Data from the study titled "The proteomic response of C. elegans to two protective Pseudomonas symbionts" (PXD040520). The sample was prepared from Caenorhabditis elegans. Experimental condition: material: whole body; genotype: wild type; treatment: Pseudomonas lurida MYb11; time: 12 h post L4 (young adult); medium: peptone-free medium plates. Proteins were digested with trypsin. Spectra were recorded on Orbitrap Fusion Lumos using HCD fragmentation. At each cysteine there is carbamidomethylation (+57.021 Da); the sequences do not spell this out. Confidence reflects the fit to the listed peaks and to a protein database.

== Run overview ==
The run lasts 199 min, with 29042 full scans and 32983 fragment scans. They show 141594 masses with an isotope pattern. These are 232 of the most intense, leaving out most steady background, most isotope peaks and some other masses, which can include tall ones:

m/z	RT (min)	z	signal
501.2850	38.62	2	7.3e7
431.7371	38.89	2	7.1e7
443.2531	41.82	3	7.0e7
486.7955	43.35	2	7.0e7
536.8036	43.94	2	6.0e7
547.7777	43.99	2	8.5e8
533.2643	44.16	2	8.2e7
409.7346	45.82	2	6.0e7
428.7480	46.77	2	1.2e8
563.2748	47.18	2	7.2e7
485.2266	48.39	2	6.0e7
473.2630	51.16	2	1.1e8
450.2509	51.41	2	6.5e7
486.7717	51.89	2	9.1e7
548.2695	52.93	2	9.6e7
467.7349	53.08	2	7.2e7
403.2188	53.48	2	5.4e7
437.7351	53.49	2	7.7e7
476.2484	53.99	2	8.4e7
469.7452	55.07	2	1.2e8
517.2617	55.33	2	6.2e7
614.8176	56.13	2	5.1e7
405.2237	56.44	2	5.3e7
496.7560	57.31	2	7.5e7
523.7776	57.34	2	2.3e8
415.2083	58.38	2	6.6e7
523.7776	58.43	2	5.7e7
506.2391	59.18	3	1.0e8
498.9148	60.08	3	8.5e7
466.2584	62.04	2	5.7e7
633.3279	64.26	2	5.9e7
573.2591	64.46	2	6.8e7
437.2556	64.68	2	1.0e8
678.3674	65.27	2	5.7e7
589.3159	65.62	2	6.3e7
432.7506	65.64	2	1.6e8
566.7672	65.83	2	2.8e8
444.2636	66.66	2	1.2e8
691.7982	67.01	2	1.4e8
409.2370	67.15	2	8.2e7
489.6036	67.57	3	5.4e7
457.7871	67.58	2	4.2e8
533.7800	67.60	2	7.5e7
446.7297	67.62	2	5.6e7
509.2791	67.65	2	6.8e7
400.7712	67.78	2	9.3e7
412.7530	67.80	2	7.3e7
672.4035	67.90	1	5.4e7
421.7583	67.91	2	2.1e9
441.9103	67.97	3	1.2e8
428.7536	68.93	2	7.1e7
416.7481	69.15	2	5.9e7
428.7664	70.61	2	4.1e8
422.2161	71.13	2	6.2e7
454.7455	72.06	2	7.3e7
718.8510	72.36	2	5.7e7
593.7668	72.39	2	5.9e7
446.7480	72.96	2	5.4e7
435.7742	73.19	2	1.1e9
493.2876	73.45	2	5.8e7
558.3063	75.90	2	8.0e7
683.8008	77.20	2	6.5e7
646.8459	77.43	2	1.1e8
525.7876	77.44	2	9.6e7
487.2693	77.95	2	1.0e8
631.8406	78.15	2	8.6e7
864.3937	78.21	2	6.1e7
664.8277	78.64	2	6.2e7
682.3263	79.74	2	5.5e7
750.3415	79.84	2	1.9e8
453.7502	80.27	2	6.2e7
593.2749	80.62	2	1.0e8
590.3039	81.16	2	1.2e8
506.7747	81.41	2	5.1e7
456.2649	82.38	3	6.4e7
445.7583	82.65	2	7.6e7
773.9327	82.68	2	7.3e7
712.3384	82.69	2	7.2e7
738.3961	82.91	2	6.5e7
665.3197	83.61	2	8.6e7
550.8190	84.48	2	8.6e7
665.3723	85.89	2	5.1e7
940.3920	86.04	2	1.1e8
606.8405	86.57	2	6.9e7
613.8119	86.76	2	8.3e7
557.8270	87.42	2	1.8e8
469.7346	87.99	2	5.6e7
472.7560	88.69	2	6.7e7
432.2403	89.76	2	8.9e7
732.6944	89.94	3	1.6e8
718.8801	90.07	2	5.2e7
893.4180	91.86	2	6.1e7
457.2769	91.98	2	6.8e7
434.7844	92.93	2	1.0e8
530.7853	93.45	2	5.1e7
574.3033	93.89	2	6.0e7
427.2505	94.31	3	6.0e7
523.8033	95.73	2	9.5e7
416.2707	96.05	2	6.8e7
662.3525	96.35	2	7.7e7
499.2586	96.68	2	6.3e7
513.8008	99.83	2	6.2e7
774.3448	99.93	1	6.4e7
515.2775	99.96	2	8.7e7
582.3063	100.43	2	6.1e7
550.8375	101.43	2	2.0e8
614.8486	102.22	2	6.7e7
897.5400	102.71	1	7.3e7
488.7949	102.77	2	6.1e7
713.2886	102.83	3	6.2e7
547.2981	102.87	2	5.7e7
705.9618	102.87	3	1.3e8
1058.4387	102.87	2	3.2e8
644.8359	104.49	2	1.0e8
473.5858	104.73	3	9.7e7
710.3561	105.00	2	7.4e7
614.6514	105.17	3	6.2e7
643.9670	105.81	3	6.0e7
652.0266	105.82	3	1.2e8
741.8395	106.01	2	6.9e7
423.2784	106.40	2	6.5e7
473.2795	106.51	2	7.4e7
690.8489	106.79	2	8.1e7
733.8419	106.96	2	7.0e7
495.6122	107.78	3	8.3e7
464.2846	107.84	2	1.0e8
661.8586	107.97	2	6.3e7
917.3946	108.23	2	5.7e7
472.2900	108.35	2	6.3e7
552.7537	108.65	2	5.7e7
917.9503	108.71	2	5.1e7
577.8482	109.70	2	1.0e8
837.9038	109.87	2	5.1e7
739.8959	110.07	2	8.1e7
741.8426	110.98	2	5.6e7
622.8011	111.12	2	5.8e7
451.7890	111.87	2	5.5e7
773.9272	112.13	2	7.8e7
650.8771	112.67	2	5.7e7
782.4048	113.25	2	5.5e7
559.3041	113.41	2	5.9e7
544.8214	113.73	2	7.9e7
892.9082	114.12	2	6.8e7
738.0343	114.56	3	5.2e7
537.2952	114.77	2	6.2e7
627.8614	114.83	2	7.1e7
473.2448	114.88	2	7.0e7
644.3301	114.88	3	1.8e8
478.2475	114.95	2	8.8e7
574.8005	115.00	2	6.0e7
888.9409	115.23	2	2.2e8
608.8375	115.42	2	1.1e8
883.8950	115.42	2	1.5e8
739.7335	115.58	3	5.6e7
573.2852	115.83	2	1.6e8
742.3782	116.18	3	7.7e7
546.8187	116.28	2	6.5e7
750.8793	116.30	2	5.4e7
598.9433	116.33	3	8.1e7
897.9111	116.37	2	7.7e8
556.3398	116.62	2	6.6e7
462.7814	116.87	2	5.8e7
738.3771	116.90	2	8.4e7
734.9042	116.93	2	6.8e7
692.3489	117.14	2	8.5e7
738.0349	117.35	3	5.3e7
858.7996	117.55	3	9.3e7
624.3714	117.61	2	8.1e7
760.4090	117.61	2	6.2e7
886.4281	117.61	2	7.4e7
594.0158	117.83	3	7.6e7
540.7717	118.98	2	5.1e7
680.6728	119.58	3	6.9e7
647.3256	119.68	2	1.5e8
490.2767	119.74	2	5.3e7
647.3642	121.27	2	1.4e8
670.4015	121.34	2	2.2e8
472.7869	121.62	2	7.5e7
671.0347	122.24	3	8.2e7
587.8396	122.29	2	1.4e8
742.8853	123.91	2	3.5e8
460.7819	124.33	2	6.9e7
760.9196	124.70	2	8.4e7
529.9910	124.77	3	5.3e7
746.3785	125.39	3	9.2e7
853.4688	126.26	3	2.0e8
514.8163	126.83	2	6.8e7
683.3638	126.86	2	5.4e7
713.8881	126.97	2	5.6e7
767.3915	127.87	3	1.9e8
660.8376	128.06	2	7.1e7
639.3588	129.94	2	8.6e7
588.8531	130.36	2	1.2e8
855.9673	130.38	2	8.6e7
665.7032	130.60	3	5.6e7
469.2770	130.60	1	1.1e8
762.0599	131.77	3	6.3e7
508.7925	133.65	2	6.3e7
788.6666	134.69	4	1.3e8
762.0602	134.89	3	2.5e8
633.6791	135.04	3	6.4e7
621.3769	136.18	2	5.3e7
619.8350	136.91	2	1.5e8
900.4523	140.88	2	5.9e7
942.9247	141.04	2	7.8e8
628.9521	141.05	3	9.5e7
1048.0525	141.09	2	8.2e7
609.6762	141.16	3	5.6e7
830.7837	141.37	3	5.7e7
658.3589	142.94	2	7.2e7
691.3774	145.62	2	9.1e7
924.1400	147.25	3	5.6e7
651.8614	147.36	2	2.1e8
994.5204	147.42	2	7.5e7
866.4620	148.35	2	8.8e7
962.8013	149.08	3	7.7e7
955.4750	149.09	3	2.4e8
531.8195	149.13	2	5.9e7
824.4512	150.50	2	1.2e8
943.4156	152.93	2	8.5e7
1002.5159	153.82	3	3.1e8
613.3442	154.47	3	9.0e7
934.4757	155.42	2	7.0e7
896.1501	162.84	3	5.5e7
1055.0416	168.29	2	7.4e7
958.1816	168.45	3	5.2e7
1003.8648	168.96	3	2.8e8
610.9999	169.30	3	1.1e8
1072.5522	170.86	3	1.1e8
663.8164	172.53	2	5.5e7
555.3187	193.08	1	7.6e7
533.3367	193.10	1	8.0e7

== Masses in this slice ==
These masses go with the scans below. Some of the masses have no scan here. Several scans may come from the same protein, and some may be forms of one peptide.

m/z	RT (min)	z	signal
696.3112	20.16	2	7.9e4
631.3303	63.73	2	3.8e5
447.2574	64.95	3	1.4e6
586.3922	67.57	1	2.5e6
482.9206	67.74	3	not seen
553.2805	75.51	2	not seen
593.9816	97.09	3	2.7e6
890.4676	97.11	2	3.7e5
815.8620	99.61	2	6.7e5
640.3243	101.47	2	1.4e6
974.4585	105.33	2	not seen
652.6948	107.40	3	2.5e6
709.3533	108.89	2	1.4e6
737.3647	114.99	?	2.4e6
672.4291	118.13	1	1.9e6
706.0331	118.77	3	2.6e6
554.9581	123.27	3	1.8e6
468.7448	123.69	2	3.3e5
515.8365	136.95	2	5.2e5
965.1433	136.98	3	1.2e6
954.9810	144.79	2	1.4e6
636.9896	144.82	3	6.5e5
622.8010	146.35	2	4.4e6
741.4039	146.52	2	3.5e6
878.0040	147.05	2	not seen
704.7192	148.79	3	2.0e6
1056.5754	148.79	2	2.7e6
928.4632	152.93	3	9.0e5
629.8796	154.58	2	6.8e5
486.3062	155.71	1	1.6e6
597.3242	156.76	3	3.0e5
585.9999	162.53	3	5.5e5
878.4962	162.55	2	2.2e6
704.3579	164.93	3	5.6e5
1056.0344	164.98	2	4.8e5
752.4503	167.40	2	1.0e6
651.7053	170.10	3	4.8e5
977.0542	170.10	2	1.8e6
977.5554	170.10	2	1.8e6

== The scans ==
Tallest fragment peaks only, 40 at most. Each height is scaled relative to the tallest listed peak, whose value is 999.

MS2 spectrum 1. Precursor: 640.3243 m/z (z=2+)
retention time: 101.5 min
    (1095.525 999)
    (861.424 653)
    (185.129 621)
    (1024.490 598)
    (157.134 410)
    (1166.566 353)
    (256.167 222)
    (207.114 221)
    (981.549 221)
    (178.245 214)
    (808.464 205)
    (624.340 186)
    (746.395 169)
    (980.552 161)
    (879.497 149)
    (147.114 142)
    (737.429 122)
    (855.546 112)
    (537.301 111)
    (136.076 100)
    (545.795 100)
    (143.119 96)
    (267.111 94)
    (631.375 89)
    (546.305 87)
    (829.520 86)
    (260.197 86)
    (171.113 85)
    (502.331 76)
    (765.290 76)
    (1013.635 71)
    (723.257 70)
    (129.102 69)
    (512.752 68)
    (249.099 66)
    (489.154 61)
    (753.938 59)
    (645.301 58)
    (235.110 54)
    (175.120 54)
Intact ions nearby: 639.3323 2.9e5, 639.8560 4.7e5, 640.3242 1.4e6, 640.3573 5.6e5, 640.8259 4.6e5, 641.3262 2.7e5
Match: LAAYDDEELLK (prob. 99%)
Interpreted peaks:
1095.525 y9
861.424 y7
185.129 b2
1024.490 y8
157.134 a2
1166.566 y10
256.167 b3
207.114 AY-CO internal
746.395 y6
147.114 y1
136.076 imm Y
631.375 y5
260.197 y2
502.331 y4
129.102 y1-H2O
512.752 y8²⁺
235.110 AY internal

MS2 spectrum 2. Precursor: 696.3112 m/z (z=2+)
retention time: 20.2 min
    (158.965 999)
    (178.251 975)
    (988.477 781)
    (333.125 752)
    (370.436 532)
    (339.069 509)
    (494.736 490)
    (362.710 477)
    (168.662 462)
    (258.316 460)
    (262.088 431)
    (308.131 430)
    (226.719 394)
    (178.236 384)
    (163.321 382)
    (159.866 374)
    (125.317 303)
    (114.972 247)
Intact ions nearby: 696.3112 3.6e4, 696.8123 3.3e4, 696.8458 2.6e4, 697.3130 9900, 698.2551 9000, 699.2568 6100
Match: TCAAPQQGQM[Oxidation]QR (prob. 90%)
Interpreted peaks:
988.477 y8
333.125 b3
494.736 y8²⁺
262.088 b2

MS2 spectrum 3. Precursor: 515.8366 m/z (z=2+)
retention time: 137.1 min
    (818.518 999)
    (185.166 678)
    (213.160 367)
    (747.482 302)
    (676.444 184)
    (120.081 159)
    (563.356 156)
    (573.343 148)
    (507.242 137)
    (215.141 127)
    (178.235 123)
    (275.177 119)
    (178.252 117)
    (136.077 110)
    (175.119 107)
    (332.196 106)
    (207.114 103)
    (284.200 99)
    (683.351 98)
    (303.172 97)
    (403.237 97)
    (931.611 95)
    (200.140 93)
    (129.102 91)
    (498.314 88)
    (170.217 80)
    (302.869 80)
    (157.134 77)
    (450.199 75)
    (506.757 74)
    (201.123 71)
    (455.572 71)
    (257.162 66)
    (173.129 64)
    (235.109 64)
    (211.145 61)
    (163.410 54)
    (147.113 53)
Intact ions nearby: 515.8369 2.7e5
Match: VLAALFAVVK (prob. 99%)
Interpreted peaks:
818.518 y8
185.166 a2
213.160 b2
747.482 y7
676.444 y6
120.081 imm F
563.356 y5
284.200 b3
403.237 AALF internal
931.611 y9
129.102 y1-H2O
147.113 y1

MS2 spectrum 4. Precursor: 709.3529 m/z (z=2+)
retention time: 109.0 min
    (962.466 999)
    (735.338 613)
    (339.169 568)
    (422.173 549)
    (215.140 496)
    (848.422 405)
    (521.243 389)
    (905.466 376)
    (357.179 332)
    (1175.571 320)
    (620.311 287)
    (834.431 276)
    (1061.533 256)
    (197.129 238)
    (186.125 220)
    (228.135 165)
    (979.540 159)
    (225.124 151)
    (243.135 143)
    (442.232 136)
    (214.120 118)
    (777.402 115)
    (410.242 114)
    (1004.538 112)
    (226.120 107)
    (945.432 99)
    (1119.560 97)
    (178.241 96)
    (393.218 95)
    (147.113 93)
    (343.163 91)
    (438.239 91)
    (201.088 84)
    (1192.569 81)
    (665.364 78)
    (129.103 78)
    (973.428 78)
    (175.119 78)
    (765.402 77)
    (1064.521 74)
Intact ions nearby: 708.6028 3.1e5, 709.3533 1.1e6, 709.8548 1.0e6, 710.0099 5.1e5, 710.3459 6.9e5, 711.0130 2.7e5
Match: ELNVNIDVVCDK (prob. 99%)
Interpreted peaks:
962.466 y8
735.338 y6
339.169 b3-H2O
422.173 y3
215.140 a2
848.422 y7
521.243 y4
357.179 b3
1175.571 y10
620.311 y5
1061.533 y9
186.125 NV-CO internal
228.135 LN internal
225.124 b2-H2O
243.135 b2
442.232 VNID internal
214.120 NV internal
945.432 y8-NH3
147.113 y1
343.163 NID internal
438.239 b4-H2O
665.364 b6-H2O
129.103 y1-H2O

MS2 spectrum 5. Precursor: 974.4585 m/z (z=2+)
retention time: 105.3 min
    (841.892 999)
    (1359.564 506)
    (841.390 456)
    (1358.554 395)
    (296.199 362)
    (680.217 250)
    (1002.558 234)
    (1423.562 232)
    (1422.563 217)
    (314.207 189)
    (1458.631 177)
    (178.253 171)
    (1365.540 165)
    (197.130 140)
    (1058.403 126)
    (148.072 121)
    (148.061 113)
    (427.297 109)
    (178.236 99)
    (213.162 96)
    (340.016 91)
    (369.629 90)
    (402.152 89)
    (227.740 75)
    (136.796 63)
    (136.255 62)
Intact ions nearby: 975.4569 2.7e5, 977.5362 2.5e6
Match: ITVLVGGSYGAGNYGM[Oxidation]CGR (prob. 90%)
Interpreted peaks:
1359.564 y14-CH4SO M+1
1358.554 y14-CH4SO
296.199 b3-H2O
1423.562 y14 M+1
1422.563 y14
314.207 b3
1365.540 y13
197.130 b2-H2O
1058.403 y10
427.297 b4

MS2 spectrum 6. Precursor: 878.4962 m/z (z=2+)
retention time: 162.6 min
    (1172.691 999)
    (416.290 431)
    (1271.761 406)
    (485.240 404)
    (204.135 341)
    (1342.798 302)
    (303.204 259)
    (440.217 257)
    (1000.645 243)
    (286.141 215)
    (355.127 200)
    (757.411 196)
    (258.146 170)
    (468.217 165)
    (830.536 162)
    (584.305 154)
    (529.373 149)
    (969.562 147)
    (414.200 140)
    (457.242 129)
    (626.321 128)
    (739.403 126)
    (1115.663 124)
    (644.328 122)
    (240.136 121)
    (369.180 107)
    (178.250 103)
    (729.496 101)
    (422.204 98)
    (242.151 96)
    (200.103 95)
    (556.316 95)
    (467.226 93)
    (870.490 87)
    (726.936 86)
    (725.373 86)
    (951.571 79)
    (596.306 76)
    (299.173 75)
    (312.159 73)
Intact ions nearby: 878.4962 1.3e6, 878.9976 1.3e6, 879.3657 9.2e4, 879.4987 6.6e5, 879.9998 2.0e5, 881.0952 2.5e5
Match: N[Deamidated]GIQAVGDGLTSLIIVGK (prob. 95%)
Interpreted peaks:
1172.691 y12
416.290 y4
1271.761 y13
485.240 b5
204.135 y2
1342.798 y14
303.204 y3
1000.645 y10
286.141 b3
258.146 a3
830.536 y8
584.305 b6
529.373 y5
414.200 b4
457.242 a5
1115.663 y11
729.496 y7
242.151 IQ internal
200.103 QA internal
467.226 b5-H2O
299.173 GIQ internal

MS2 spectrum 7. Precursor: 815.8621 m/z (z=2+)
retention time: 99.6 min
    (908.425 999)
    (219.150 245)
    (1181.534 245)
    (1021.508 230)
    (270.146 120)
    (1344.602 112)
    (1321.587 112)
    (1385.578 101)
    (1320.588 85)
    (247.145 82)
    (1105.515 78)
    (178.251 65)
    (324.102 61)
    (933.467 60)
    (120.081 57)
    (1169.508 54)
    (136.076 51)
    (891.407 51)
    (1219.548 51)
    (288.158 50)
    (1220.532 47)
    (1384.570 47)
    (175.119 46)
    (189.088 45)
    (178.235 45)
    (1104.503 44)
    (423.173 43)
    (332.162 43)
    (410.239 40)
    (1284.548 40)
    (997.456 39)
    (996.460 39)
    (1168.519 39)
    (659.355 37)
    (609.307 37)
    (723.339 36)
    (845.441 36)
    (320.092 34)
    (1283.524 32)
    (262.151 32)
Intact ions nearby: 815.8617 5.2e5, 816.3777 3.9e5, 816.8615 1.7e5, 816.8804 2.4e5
Match: FVTDGDSWNSM[Oxidation]ISR (prob. 99%)
Interpreted peaks:
219.150 a2
1321.587 y12-CH4SO M+1
1320.588 y12-CH4SO
247.145 b2
120.081 imm F
891.407 y7-H2O
1384.570 y12
175.119 y1
1104.503 y10-CH4SO
997.456 y8 M+1
996.460 y8
1168.519 y10
609.307 y5
723.339 y6
1283.524 y11
262.151 y2

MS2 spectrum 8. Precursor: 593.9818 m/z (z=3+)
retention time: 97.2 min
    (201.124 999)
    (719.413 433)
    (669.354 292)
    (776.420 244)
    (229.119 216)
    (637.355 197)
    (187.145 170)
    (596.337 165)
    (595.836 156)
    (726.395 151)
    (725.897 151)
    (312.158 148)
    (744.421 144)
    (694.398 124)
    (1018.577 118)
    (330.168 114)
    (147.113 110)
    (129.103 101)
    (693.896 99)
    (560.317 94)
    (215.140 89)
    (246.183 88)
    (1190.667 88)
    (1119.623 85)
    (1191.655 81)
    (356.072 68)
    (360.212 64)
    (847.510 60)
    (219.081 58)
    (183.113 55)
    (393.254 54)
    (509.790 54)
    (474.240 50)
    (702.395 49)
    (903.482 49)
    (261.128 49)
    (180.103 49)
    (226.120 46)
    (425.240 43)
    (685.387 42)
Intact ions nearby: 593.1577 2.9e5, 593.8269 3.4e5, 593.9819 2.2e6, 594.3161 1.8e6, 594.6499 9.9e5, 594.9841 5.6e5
Match: DLTLM[Oxidation]ATGNKPSAAFVK (prob. 99%)
Interpreted peaks:
201.124 a2
719.413 y7
669.354 y13²⁺
776.420 y15²⁺
229.119 b2
637.355 y13-CH4SO²⁺
187.145 LT-CO internal
596.337 y12²⁺ M+1
595.836 y12²⁺
726.395 y14²⁺ M+1
725.897 y14²⁺
312.158 b3-H2O
744.421 y15-CH4SO²⁺
694.398 y14-CH4SO²⁺ M+1
1018.577 y10
330.168 b3
147.113 y1
129.103 y1-H2O
693.896 y14-CH4SO²⁺
560.317 y11²⁺
215.140 LT internal
246.183 y2
1190.667 y12
1119.623 y11
360.212 y7²⁺
847.510 y8
219.081 M[Oxidation]A internal
393.254 y3
509.790 y10²⁺
474.240 PSAAF internal
702.395 y7-NH3
261.128 LM[Oxidation] internal
425.240 b4-H2O

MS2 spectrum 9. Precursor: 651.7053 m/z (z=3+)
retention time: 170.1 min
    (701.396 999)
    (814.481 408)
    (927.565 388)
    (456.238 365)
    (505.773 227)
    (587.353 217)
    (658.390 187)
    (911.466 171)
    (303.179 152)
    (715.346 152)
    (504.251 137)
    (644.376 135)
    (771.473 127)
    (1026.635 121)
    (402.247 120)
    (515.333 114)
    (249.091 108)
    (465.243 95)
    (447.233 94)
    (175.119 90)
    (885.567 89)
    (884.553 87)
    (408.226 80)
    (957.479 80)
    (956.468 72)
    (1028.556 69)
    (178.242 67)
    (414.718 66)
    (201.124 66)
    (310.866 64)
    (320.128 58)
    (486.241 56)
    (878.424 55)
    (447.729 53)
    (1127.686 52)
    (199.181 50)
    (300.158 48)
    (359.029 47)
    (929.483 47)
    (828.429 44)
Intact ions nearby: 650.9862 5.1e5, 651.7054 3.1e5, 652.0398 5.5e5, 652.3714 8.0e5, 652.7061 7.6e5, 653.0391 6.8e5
Match: LDENLTGNVLLLAGELIR (prob. 90%)
Interpreted peaks:
587.353 y5
658.390 y6
771.473 y7
175.119 y1
884.553 y8
957.479 b9 M+1
956.468 b9
201.124 a2
Probable co-eluting peptide: M[Oxidation]TALAPNLTVLLGELVGAR (3+), giving b2 249.091, y3 303.179, b3 320.128, y4 402.247, b5 504.251, y5 515.333, y6 644.376, y7 701.396, b7 715.346, y8 814.481, b8 828.429, y9 927.565, b9 929.483, y10 1026.635, y11 1127.686

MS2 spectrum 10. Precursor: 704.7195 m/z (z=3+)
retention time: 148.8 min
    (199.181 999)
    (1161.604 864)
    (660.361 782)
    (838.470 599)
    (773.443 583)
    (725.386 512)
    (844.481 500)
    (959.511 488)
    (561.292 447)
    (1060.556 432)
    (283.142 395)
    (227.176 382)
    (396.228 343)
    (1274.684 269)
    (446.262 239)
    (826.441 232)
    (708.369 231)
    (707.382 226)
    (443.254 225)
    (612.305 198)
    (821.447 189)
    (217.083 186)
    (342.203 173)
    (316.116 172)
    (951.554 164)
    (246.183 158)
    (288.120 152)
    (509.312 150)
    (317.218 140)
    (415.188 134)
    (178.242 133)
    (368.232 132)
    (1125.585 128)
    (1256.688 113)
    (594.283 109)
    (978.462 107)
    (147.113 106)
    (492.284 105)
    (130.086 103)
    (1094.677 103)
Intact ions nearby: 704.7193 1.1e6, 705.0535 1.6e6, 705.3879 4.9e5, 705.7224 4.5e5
Match: LIDTPANILTTDALVDEAVK (prob. 99%)
Interpreted peaks:
199.181 a2
1161.604 y11
660.361 y6
838.470 b8
773.443 y7
725.386 b7
844.481 y8
959.511 y9
561.292 y5
1060.556 y10
283.142 PAN internal
227.176 b2
396.228 PANI internal
1274.684 y12
446.262 y4
707.382 b7-H2O
443.254 b4
821.447 b8-NH3
217.083 DT internal
342.203 b3
316.116 DEA internal
951.554 b9
246.183 y2
288.120 TDA internal
509.312 PANIL internal
317.218 y3
1256.688 y12-H2O
147.113 y1
130.086 y1-NH3

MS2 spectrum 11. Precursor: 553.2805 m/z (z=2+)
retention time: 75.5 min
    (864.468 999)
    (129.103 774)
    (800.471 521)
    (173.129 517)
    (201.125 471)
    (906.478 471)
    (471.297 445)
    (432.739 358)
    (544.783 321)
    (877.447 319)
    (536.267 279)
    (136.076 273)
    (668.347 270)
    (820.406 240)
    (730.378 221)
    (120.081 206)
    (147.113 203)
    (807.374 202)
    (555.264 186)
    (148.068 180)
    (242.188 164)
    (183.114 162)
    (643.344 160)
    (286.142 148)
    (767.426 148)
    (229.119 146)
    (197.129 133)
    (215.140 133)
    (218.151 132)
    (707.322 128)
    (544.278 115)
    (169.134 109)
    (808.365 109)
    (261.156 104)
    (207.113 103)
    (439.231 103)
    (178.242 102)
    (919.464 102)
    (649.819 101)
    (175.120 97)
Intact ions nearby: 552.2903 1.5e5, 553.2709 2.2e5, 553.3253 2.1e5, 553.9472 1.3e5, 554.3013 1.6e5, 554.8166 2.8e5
Match: EVFSGDPINK (prob. 95%)
Interpreted peaks:
129.103 y1-H2O
201.125 a2
471.297 y4
877.447 y8
730.378 y7
120.081 imm F
147.113 y1
643.344 y6
229.119 b2
544.278 prec-H2O²⁺
261.156 y2
439.231 y8²⁺

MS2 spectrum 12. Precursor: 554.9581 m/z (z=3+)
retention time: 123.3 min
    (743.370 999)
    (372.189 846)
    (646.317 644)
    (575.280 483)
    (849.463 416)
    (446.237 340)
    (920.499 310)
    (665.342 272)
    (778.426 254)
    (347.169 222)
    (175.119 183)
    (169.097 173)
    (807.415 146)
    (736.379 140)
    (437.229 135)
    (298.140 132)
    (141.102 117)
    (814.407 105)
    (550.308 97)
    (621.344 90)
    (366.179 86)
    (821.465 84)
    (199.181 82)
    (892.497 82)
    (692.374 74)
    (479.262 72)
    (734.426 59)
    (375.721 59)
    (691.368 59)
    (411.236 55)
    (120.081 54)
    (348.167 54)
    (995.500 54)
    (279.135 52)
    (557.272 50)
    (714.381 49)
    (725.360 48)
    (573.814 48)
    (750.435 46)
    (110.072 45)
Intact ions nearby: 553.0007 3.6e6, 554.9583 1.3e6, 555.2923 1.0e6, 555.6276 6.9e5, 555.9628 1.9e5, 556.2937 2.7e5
Match: WLHLDIAAPAEVGDR (prob. 99%)
Interpreted peaks:
743.370 y7
372.189 y7²⁺
646.317 y6
575.280 y5
849.463 b7
446.237 y4
920.499 b8
665.342 b5
778.426 b6
347.169 y3
175.119 y1
169.097 AP internal
437.229 b3
298.140 PAE internal
141.102 AP-CO internal
814.407 y8
366.179 HLD internal
821.465 a7
479.262 LHLD internal
279.135 y5-H2O²⁺
725.360 y7-H2O
750.435 a6
110.072 imm H

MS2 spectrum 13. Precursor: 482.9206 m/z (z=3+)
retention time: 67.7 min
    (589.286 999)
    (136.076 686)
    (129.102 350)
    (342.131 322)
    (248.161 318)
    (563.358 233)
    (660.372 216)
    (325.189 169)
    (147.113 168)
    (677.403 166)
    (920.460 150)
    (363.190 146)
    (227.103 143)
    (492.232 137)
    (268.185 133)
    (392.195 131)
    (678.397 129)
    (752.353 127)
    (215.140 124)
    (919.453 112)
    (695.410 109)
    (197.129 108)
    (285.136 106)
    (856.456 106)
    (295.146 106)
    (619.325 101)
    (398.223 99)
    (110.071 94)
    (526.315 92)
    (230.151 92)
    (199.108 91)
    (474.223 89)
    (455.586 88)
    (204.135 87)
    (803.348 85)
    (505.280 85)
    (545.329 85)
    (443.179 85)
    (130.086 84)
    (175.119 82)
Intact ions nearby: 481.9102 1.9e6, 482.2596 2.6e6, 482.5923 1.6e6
Match: ELKPINYPEDTK (prob. 99%)
Interpreted peaks:
589.286 y5
136.076 imm Y
129.102 y1-H2O
342.131 PED internal
248.161 y2
563.358 b5-H2O
325.189 PIN internal
147.113 y1
677.403 b6-H2O
363.190 y3
227.103 PE internal
492.232 y4
752.353 y6
215.140 a2
695.410 b6
295.146 y5²⁺
230.151 y2-H2O
199.108 PE-CO internal
474.223 y4-H2O
443.179 PEDT internal
130.086 y1-NH3

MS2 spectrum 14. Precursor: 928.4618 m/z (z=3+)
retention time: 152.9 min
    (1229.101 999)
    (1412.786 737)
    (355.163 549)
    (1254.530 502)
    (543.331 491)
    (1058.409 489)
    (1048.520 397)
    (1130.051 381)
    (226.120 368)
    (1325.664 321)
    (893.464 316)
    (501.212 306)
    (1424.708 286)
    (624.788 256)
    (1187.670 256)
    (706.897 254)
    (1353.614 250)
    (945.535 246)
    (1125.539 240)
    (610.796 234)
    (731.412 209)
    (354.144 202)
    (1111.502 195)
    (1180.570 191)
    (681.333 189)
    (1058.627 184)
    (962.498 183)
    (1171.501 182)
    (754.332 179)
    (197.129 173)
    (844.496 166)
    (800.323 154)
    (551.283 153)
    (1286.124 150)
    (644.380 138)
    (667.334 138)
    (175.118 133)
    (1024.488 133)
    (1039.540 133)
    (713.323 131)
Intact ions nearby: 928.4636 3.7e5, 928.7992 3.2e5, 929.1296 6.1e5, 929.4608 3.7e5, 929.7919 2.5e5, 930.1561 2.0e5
Match: DTHFPSDEELTVPQEITLSTPWLK (prob. 99%)
Interpreted peaks:
1412.786 y12
355.163 PQE internal
1254.530 b11-H2O
543.331 y4
1058.409 b9
226.120 PQ internal
501.212 b4
1187.670 y10
706.897 y12²⁺
1353.614 b12-H2O
945.535 y8
731.412 y6
354.144 b3
1058.627 y9
1171.501 b10
197.129 VP internal
844.496 y7
800.323 b7
644.380 y5

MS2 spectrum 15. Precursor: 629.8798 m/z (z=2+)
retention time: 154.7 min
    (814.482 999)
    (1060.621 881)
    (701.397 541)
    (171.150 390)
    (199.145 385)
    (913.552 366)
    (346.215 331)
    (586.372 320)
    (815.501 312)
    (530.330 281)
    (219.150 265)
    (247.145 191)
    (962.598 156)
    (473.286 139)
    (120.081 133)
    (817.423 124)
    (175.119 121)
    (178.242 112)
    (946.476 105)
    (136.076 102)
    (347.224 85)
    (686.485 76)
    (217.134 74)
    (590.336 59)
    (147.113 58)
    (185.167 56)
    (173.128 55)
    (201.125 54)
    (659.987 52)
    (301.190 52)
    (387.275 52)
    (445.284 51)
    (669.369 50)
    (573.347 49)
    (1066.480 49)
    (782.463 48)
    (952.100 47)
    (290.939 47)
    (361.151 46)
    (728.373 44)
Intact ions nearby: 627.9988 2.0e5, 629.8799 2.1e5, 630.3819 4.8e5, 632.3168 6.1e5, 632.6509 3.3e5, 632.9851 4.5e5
Match: VVFVLDLLNAR (prob. 99%)
Interpreted peaks:
814.482 y7
1060.621 y9
701.397 y6
171.150 a2
199.145 b2
913.552 y8
346.215 b3
586.372 y5
219.150 VF-CO internal
247.145 VF internal
473.286 y4
120.081 imm F
175.119 y1
445.284 b4

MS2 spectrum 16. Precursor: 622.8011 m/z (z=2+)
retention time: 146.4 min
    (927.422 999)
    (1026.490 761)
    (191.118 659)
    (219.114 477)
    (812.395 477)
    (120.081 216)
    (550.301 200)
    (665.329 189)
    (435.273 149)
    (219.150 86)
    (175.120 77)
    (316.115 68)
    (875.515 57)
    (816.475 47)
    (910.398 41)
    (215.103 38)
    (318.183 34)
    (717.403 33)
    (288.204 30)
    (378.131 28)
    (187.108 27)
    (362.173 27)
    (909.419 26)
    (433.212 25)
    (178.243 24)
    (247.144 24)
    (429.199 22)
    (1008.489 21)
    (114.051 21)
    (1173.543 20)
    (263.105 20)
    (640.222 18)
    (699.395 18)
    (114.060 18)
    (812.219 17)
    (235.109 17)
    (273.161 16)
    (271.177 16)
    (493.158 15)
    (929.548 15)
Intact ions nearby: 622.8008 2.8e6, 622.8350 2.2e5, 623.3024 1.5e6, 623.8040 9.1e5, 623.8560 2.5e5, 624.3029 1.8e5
Match: AFVDFDDFIR (prob. 99%)
Interpreted peaks:
927.422 y7
1026.490 y8
191.118 a2
219.114 b2
812.395 y6
120.081 imm F
550.301 y4
665.329 y5
435.273 y3
219.150 FV-CO internal
175.120 y1
910.398 y7-NH3
215.103 VD internal
318.183 b3
288.204 y2
378.131 DFD internal
187.108 VD-CO internal
362.173 FVD internal
909.419 y7-H2O
433.212 b4
247.144 FV internal
1008.489 y8-H2O
263.105 DF internal
235.109 DF-CO internal
271.177 y2-NH3
493.158 DFDD internal

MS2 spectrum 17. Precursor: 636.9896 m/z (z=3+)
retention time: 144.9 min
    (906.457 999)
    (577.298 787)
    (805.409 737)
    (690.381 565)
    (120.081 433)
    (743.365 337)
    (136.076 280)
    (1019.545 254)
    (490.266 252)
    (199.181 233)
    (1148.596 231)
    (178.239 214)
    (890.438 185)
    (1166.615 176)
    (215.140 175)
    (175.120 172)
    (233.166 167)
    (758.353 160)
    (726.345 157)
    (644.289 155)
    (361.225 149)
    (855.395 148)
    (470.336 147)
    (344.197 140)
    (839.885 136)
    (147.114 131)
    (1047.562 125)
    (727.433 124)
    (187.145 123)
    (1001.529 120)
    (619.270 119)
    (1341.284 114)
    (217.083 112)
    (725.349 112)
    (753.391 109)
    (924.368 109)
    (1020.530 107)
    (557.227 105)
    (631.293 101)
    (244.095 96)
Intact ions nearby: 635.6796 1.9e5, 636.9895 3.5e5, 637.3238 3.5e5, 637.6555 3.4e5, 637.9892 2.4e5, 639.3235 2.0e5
Match: LTNEDAVFLTDLSESVR (prob. 99%)
Interpreted peaks:
906.457 y8
577.298 y5
805.409 y7
690.381 y6
120.081 imm F
743.365 b7
1019.545 y9
490.266 y4
1148.596 y10-H2O
890.438 b8
1166.615 y10
215.140 b2
175.120 y1
726.345 b7-NH3
644.289 b6
361.225 y3
344.197 y3-NH3
187.145 a2
1001.529 y9-H2O
217.083 TD internal
725.349 b7-H2O
244.095 NE internal

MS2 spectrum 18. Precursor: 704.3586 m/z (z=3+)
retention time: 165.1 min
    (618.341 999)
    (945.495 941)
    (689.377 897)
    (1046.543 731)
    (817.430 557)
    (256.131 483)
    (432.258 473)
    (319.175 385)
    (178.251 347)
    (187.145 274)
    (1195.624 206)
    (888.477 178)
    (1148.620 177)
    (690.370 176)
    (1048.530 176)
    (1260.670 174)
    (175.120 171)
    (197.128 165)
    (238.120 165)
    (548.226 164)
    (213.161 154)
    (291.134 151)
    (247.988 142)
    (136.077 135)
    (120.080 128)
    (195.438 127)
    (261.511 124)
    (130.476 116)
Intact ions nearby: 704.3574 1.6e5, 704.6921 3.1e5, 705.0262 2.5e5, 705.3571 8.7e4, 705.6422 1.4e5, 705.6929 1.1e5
Match: ATTIFDMATLTGAQAWLSGR (prob. 99%)
Interpreted peaks:
618.341 y5
945.495 y9
689.377 y6
1046.543 y10
817.430 y7
256.131 b3-H2O
432.258 y4
319.175 y3
888.477 y8
1260.670 y12
175.120 y1
120.080 imm F

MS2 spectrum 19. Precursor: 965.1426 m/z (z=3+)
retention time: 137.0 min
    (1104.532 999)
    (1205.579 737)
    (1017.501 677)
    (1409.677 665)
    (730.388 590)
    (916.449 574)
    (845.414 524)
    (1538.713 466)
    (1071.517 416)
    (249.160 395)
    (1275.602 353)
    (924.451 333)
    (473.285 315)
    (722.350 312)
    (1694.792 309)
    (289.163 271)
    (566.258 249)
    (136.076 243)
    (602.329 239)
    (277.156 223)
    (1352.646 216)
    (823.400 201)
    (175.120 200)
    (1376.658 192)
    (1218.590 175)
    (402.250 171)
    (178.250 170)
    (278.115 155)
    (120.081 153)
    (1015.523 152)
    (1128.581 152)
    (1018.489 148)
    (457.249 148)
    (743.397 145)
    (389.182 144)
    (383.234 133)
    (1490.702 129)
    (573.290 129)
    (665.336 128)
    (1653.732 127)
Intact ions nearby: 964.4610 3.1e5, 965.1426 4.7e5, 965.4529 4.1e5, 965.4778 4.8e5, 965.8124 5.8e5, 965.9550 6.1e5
Match: VSTIEAAATGNLAGVEGFTSTADQEALNR (prob. 99%)
Interpreted peaks:
1104.532 y10
1205.579 y11
1017.501 y9
1409.677 y13
730.388 y6
916.449 y8
845.414 y7
1538.713 y14
473.285 y4
1694.792 y16
289.163 y2
602.329 y5
1352.646 y12
175.120 y1
402.250 y3
120.081 imm F
743.397 b8
383.234 b4-H2O

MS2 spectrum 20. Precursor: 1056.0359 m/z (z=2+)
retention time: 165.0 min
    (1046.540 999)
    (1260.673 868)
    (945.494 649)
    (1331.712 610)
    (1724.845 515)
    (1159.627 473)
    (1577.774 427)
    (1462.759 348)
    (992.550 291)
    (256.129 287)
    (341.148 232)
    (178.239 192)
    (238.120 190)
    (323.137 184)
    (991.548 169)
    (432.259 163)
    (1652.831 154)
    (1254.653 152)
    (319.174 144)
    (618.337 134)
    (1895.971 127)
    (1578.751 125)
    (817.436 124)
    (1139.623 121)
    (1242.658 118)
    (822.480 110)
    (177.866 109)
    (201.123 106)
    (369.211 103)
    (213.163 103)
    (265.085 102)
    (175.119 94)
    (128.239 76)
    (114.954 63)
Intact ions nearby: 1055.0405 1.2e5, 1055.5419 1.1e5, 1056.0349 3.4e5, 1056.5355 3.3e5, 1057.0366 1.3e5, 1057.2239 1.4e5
The same neutral mass as scan 18, in a different charge state and at about the same time. Shared peaks include that scan's y1, y3, y4, y5, y7, y9, y10 and y12.
Match: ATTIFDMATLTGAQAWLSGR (prob. 99%)
Interpreted peaks:
1046.540 y10
1260.673 y12
945.494 y9
1331.712 y13
1724.845 y16
1159.627 y11
1577.774 y15
1462.759 y14
256.129 b3-H2O
432.259 y4
319.174 y3
618.337 y5
817.436 y7
1242.658 y12-H2O
201.123 LS internal
369.211 b4-H2O
175.119 y1

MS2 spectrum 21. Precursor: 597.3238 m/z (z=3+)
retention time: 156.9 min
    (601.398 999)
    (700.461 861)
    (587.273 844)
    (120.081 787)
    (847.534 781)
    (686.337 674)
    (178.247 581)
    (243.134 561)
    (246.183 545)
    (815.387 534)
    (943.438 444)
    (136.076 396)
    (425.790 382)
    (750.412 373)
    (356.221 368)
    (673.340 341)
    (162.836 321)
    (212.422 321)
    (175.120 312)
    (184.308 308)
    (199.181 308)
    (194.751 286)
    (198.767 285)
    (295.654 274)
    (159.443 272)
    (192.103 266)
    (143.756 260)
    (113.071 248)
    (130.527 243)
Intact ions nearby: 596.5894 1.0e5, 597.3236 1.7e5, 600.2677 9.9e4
Match: KVEDDVEQFVLEIVK (prob. 99%)
Interpreted peaks:
601.398 y5
700.461 y6
587.273 b5
120.081 imm F
847.534 y7
686.337 b6
243.134 LE internal
246.183 y2
815.387 b7
943.438 b8
356.221 LEI internal

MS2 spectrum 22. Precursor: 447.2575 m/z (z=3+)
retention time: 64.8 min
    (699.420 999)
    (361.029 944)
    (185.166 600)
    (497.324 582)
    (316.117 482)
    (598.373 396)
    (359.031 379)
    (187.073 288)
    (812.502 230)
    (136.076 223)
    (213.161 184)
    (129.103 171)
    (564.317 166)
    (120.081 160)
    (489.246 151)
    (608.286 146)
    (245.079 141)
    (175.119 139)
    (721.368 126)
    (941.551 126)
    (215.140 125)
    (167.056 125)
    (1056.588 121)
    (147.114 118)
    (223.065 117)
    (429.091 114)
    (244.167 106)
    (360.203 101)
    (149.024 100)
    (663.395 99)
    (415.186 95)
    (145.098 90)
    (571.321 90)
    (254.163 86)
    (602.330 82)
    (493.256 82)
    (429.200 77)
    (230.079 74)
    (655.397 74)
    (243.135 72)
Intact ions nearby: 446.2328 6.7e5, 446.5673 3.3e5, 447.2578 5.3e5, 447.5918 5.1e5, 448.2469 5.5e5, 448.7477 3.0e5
Match: IVADEITTPRPK (prob. 99%)
Interpreted peaks:
699.420 y6
185.166 a2
497.324 y4
316.117 ADE internal
598.373 y5
187.073 AD internal
812.502 y7
213.161 b2
129.103 y1-H2O
564.317 y10²⁺
245.079 DE internal
941.551 y8
215.140 IT internal
1056.588 y9
147.114 y1
244.167 y2
415.186 VADE internal
254.163 PR internal
429.200 ADEI internal
243.135 EI internal

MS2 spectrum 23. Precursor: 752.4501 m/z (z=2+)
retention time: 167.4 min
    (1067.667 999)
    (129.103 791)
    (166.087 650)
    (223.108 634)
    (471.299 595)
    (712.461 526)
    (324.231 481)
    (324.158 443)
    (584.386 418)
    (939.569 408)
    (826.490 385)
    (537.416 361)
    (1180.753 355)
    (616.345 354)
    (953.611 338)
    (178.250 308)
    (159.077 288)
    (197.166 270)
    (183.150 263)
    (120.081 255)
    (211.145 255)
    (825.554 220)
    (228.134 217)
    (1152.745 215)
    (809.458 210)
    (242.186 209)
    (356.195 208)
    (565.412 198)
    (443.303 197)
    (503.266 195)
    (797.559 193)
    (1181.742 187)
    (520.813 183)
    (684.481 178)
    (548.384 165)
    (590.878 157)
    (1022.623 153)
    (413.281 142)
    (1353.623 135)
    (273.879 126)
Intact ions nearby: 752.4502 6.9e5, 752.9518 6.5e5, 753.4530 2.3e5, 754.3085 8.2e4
Match: KIPLLFLQNITGF (prob. 99%)
Interpreted peaks:
1067.667 b9
166.087 y1
223.108 y2
471.299 PLLF internal
324.231 IPL internal
324.158 y3
584.386 PLLFL internal
537.416 a5
1180.753 b10
953.611 b8
120.081 imm F
825.554 b7
242.186 b2
356.195 LQN internal
565.412 b5
503.266 FLQN internal
548.384 b5-NH3
590.878 b10²⁺
413.281 b7²⁺

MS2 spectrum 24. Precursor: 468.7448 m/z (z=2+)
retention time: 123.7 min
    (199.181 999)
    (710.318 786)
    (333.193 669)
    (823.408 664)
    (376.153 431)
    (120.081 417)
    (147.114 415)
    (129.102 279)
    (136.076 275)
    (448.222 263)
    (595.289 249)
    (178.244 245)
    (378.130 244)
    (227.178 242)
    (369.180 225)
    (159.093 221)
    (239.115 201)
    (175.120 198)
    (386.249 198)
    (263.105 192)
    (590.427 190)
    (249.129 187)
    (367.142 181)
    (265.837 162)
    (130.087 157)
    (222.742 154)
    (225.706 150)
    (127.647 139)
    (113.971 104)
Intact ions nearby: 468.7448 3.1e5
Match: ILDFDWK (prob. 99%)
Interpreted peaks:
199.181 a2
710.318 y5
333.193 y2
823.408 y6
120.081 imm F
147.114 y1
129.102 y1-H2O
448.222 y3
595.289 y4
378.130 DFD internal
227.178 b2
159.093 imm W
263.105 DF internal
130.087 y1-NH3

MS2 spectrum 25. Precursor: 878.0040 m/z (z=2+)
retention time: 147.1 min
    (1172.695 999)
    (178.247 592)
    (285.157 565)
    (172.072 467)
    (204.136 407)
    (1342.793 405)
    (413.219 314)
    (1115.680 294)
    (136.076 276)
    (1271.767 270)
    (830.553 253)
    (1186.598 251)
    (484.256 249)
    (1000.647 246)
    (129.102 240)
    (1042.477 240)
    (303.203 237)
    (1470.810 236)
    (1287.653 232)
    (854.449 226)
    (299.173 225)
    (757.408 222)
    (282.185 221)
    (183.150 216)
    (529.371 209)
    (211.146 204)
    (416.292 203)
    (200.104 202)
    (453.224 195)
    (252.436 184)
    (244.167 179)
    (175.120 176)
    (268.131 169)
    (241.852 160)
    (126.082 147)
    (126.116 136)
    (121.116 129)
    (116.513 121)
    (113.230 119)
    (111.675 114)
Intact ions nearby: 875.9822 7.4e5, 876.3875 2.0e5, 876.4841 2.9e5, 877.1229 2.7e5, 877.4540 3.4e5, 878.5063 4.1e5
Against scan 6, this peptide measures about 0.98 Da lighter. Shared peaks include scan 6's y4, y5, y8, y10, y11, y12, y13 and y14. Moved by the same mass: that scan's b3 to 285.157, b4 to 413.219, b5 to 484.256.
Match: NGIQAVGDGLTSLIIVGK (prob. 99%)
Interpreted peaks:
1172.695 y12
285.157 b3
172.072 b2
204.136 y2
1342.793 y14
413.219 b4
1115.680 y11
1271.767 y13
830.553 y8
484.256 b5
1000.647 y10
129.102 y1-H2O
303.203 y3
299.173 GIQ internal
529.371 y5
416.292 y4
200.104 QA internal
268.131 b3-NH3

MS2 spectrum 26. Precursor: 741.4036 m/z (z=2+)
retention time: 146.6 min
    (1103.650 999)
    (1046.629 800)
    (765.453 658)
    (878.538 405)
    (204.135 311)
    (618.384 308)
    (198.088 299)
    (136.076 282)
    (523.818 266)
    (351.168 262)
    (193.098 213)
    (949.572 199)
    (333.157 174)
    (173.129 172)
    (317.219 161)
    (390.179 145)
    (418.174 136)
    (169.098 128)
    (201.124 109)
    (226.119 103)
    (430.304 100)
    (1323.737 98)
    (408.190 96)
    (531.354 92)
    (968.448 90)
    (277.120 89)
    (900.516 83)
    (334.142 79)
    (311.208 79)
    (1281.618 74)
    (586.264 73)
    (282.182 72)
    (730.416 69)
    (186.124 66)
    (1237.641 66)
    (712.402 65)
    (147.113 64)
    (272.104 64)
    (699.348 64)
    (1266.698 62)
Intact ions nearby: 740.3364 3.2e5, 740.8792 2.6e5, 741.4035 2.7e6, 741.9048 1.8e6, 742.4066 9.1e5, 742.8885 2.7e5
Match: GTGYGPALFSTLLGK (prob. 99%)
Interpreted peaks:
1103.650 y11
1046.629 y10
765.453 y7
878.538 y8
204.135 y2
618.384 y6
198.088 b3-H2O
136.076 imm Y
523.818 y10²⁺
949.572 y9
317.219 y3
418.174 b5-H2O
169.098 PA internal
226.119 GPA internal
430.304 y4
1323.737 y13
531.354 y5
586.264 b7-H2O
282.182 PAL internal
186.124 y2-H2O
147.113 y1
699.348 b8-H2O

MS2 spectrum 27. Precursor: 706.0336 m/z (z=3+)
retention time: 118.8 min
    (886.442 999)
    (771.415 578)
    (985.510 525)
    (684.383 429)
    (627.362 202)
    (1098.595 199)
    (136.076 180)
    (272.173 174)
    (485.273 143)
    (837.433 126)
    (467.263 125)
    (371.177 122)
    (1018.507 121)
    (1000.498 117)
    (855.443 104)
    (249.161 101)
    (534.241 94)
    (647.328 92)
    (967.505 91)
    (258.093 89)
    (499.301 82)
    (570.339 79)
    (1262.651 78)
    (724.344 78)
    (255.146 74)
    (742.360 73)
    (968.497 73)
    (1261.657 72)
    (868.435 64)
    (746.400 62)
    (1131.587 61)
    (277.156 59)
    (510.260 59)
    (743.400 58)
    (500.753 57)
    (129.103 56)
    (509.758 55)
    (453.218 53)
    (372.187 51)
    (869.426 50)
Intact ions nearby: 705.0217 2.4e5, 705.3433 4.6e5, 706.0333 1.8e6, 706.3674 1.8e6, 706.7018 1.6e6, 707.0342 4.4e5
Match: ENKLPCIYLVDSGGANLPR (prob. 99%)
Interpreted peaks:
886.442 y9
771.415 y8
985.510 y10
684.383 y7
627.362 y6
1098.595 y11
136.076 imm Y
272.173 y2
485.273 b4
837.433 b7-H2O
467.263 b4-H2O
371.177 LPC internal
1018.507 b8
1000.498 b8-H2O
855.443 b7
249.161 IY-CO internal
534.241 PCIY internal
647.328 PCIYL internal
967.505 y10-H2O
258.093 PC internal
499.301 y4
570.339 y5
1262.651 y12 M+1
724.344 b6-H2O
255.146 y2-NH3
742.360 b6
1261.657 y12
868.435 y9-H2O
1131.587 b9
277.156 IY internal
510.260 b8²⁺ M+1
500.753 b8-H2O²⁺
509.758 b8²⁺
372.187 b3

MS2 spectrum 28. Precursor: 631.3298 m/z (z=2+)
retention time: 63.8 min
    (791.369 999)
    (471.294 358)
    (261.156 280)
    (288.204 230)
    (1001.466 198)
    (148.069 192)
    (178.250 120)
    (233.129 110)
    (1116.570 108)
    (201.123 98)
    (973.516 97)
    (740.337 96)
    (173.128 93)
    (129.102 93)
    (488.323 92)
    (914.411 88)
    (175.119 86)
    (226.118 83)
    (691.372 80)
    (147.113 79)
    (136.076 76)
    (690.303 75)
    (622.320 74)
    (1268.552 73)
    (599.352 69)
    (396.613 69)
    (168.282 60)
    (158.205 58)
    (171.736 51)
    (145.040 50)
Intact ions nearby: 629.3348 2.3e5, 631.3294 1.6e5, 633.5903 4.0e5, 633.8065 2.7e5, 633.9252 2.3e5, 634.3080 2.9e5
Compared with scan 11, the neutral mass is about 156.10 Da heavier. Recurring here: scan 11's y1, y2 and y4.
Match: REVFSGDPINK (prob. 75%)
Interpreted peaks:
791.369 b7
471.294 y4
261.156 y2
129.102 y1-H2O
147.113 y1
622.320 prec-H2O²⁺

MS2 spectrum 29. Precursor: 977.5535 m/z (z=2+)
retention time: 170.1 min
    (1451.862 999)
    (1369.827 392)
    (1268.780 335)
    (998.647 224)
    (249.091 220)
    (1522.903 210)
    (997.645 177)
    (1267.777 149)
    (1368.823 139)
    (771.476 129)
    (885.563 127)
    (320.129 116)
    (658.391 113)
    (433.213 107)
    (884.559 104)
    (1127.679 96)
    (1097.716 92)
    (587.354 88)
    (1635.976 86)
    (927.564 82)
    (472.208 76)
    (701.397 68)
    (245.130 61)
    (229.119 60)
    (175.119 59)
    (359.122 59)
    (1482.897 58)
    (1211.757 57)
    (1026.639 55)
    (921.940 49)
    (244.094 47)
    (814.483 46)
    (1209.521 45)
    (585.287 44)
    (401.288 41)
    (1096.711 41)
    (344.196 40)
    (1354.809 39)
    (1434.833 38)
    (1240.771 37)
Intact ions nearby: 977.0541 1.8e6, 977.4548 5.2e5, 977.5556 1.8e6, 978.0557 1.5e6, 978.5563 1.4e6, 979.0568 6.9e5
Match: LDENLTGNVLLLAGELIR via the M+1 peak (prob. 90%); else LDENLTGN[Deamidated]VLLLAGELIR (prob. 5%)
Interpreted peaks (top candidate):
1369.827 y13 M+1
1268.780 y12 M+1
998.647 y9 M+1
997.645 y9
1267.777 y12
1368.823 y13
771.476 y7
885.563 y8 M+1
658.391 y6
884.559 y8
1097.716 y10 M+1
587.354 y5
472.208 b4
229.119 b2
175.119 y1
359.122 DEN internal
585.287 b5
401.288 y3
1096.711 y10

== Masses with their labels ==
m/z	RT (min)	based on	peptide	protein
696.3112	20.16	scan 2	TCAAPQQGQM[Oxidation]QR	mcm-5
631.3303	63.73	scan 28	REVFSGDPINK (uncertain)	toe-1, if the peptide is right
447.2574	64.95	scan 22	IVADEITTPRPK	mcm-5
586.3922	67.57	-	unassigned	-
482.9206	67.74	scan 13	ELKPINYPEDTK	lap-1
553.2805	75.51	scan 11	EVFSGDPINK	toe-1
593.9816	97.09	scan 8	DLTLM[Oxidation]ATGNKPSAAFVK	Disease resistance R13L4/SHOC-2-like LRR domain-containing protein (Q95ZS5)
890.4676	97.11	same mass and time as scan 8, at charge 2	DLTLM[Oxidation]ATGNKPSAAFVK	Disease resistance R13L4/SHOC-2-like LRR domain-containing protein (Q95ZS5)
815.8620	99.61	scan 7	FVTDGDSWNSM[Oxidation]ISR	lap-1
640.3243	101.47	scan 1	LAAYDDEELLK	toe-1
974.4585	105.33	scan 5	ITVLVGGSYGAGNYGM[Oxidation]CGR	mccc-2
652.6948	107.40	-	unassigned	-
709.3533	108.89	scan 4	ELNVNIDVVCDK	lap-1
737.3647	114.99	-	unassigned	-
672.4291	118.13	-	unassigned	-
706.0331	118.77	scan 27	ENKLPCIYLVDSGGANLPR	mccc-2
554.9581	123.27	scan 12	WLHLDIAAPAEVGDR	lap-1
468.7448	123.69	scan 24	ILDFDWK	toe-1
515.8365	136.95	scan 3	VLAALFAVVK	toe-1
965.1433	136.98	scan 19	VSTIEAAATGNLAGVEGFTSTADQEALNR	mcm-5
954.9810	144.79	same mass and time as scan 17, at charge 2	LTNEDAVFLTDLSESVR	lap-1
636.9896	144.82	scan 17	LTNEDAVFLTDLSESVR	lap-1
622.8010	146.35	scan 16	AFVDFDDFIR	ppm-1.G
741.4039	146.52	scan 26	GTGYGPALFSTLLGK	lap-1
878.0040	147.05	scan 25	NGIQAVGDGLTSLIIVGK	lap-1
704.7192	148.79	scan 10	LIDTPANILTTDALVDEAVK	lap-1
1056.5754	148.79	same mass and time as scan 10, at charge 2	LIDTPANILTTDALVDEAVK	lap-1
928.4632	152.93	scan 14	DTHFPSDEELTVPQEITLSTPWLK	ndua-8
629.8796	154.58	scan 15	VVFVLDLLNAR	toe-1
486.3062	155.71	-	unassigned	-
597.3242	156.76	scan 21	KVEDDVEQFVLEIVK	toe-1
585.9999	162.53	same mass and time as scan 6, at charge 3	N[Deamidated]GIQAVGDGLTSLIIVGK	lap-1
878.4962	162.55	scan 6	N[Deamidated]GIQAVGDGLTSLIIVGK	lap-1
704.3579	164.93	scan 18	ATTIFDMATLTGAQAWLSGR	lap-1
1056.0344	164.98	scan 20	ATTIFDMATLTGAQAWLSGR	lap-1
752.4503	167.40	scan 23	KIPLLFLQNITGF	mccc-2
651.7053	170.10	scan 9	LDENLTGNVLLLAGELIR	toe-1
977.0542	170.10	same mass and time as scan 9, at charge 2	LDENLTGNVLLLAGELIR	toe-1
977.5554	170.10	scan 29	LDENLTGNVLLLAGELIR via the M+1 peak	toe-1

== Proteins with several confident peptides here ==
- Scans 1, 3, 9, 11, 15, 21, 24 and 29: 7 peptides of HEAT repeat-containing protein 1 homolog (toe-1, Q23495). These scans cover residues 151-157, 507-516, 547-561, 634-644, 653-662, 948-958 and 1133-1150 of its 1650 residues. Scan 28 may belong here too.
- Scans 2, 19 and 22: 3 peptides of DNA replication licensing factor mcm-5 (mcm-5, Q21902). These scans cover residues 105-116, 196-207 and 670-698 of its 759 residues.
- Scans 4, 6, 7, 10, 12, 13, 17, 18, 20, 25 and 26: 9 peptides of Leucine aminopeptidase 1 (lap-1, P34629). These scans cover residues 8-25, 45-58, 96-107, 143-171, 176-195, 354-373 and 453-482 of its 491 residues.
- Scans 5, 23 and 27: 3 peptides of Probable methylcrotonoyl-CoA carboxylase beta chain, mitochondrial (mccc-2, P34385). These scans cover residues 207-225, 440-452 and 482-500 of its 608 residues.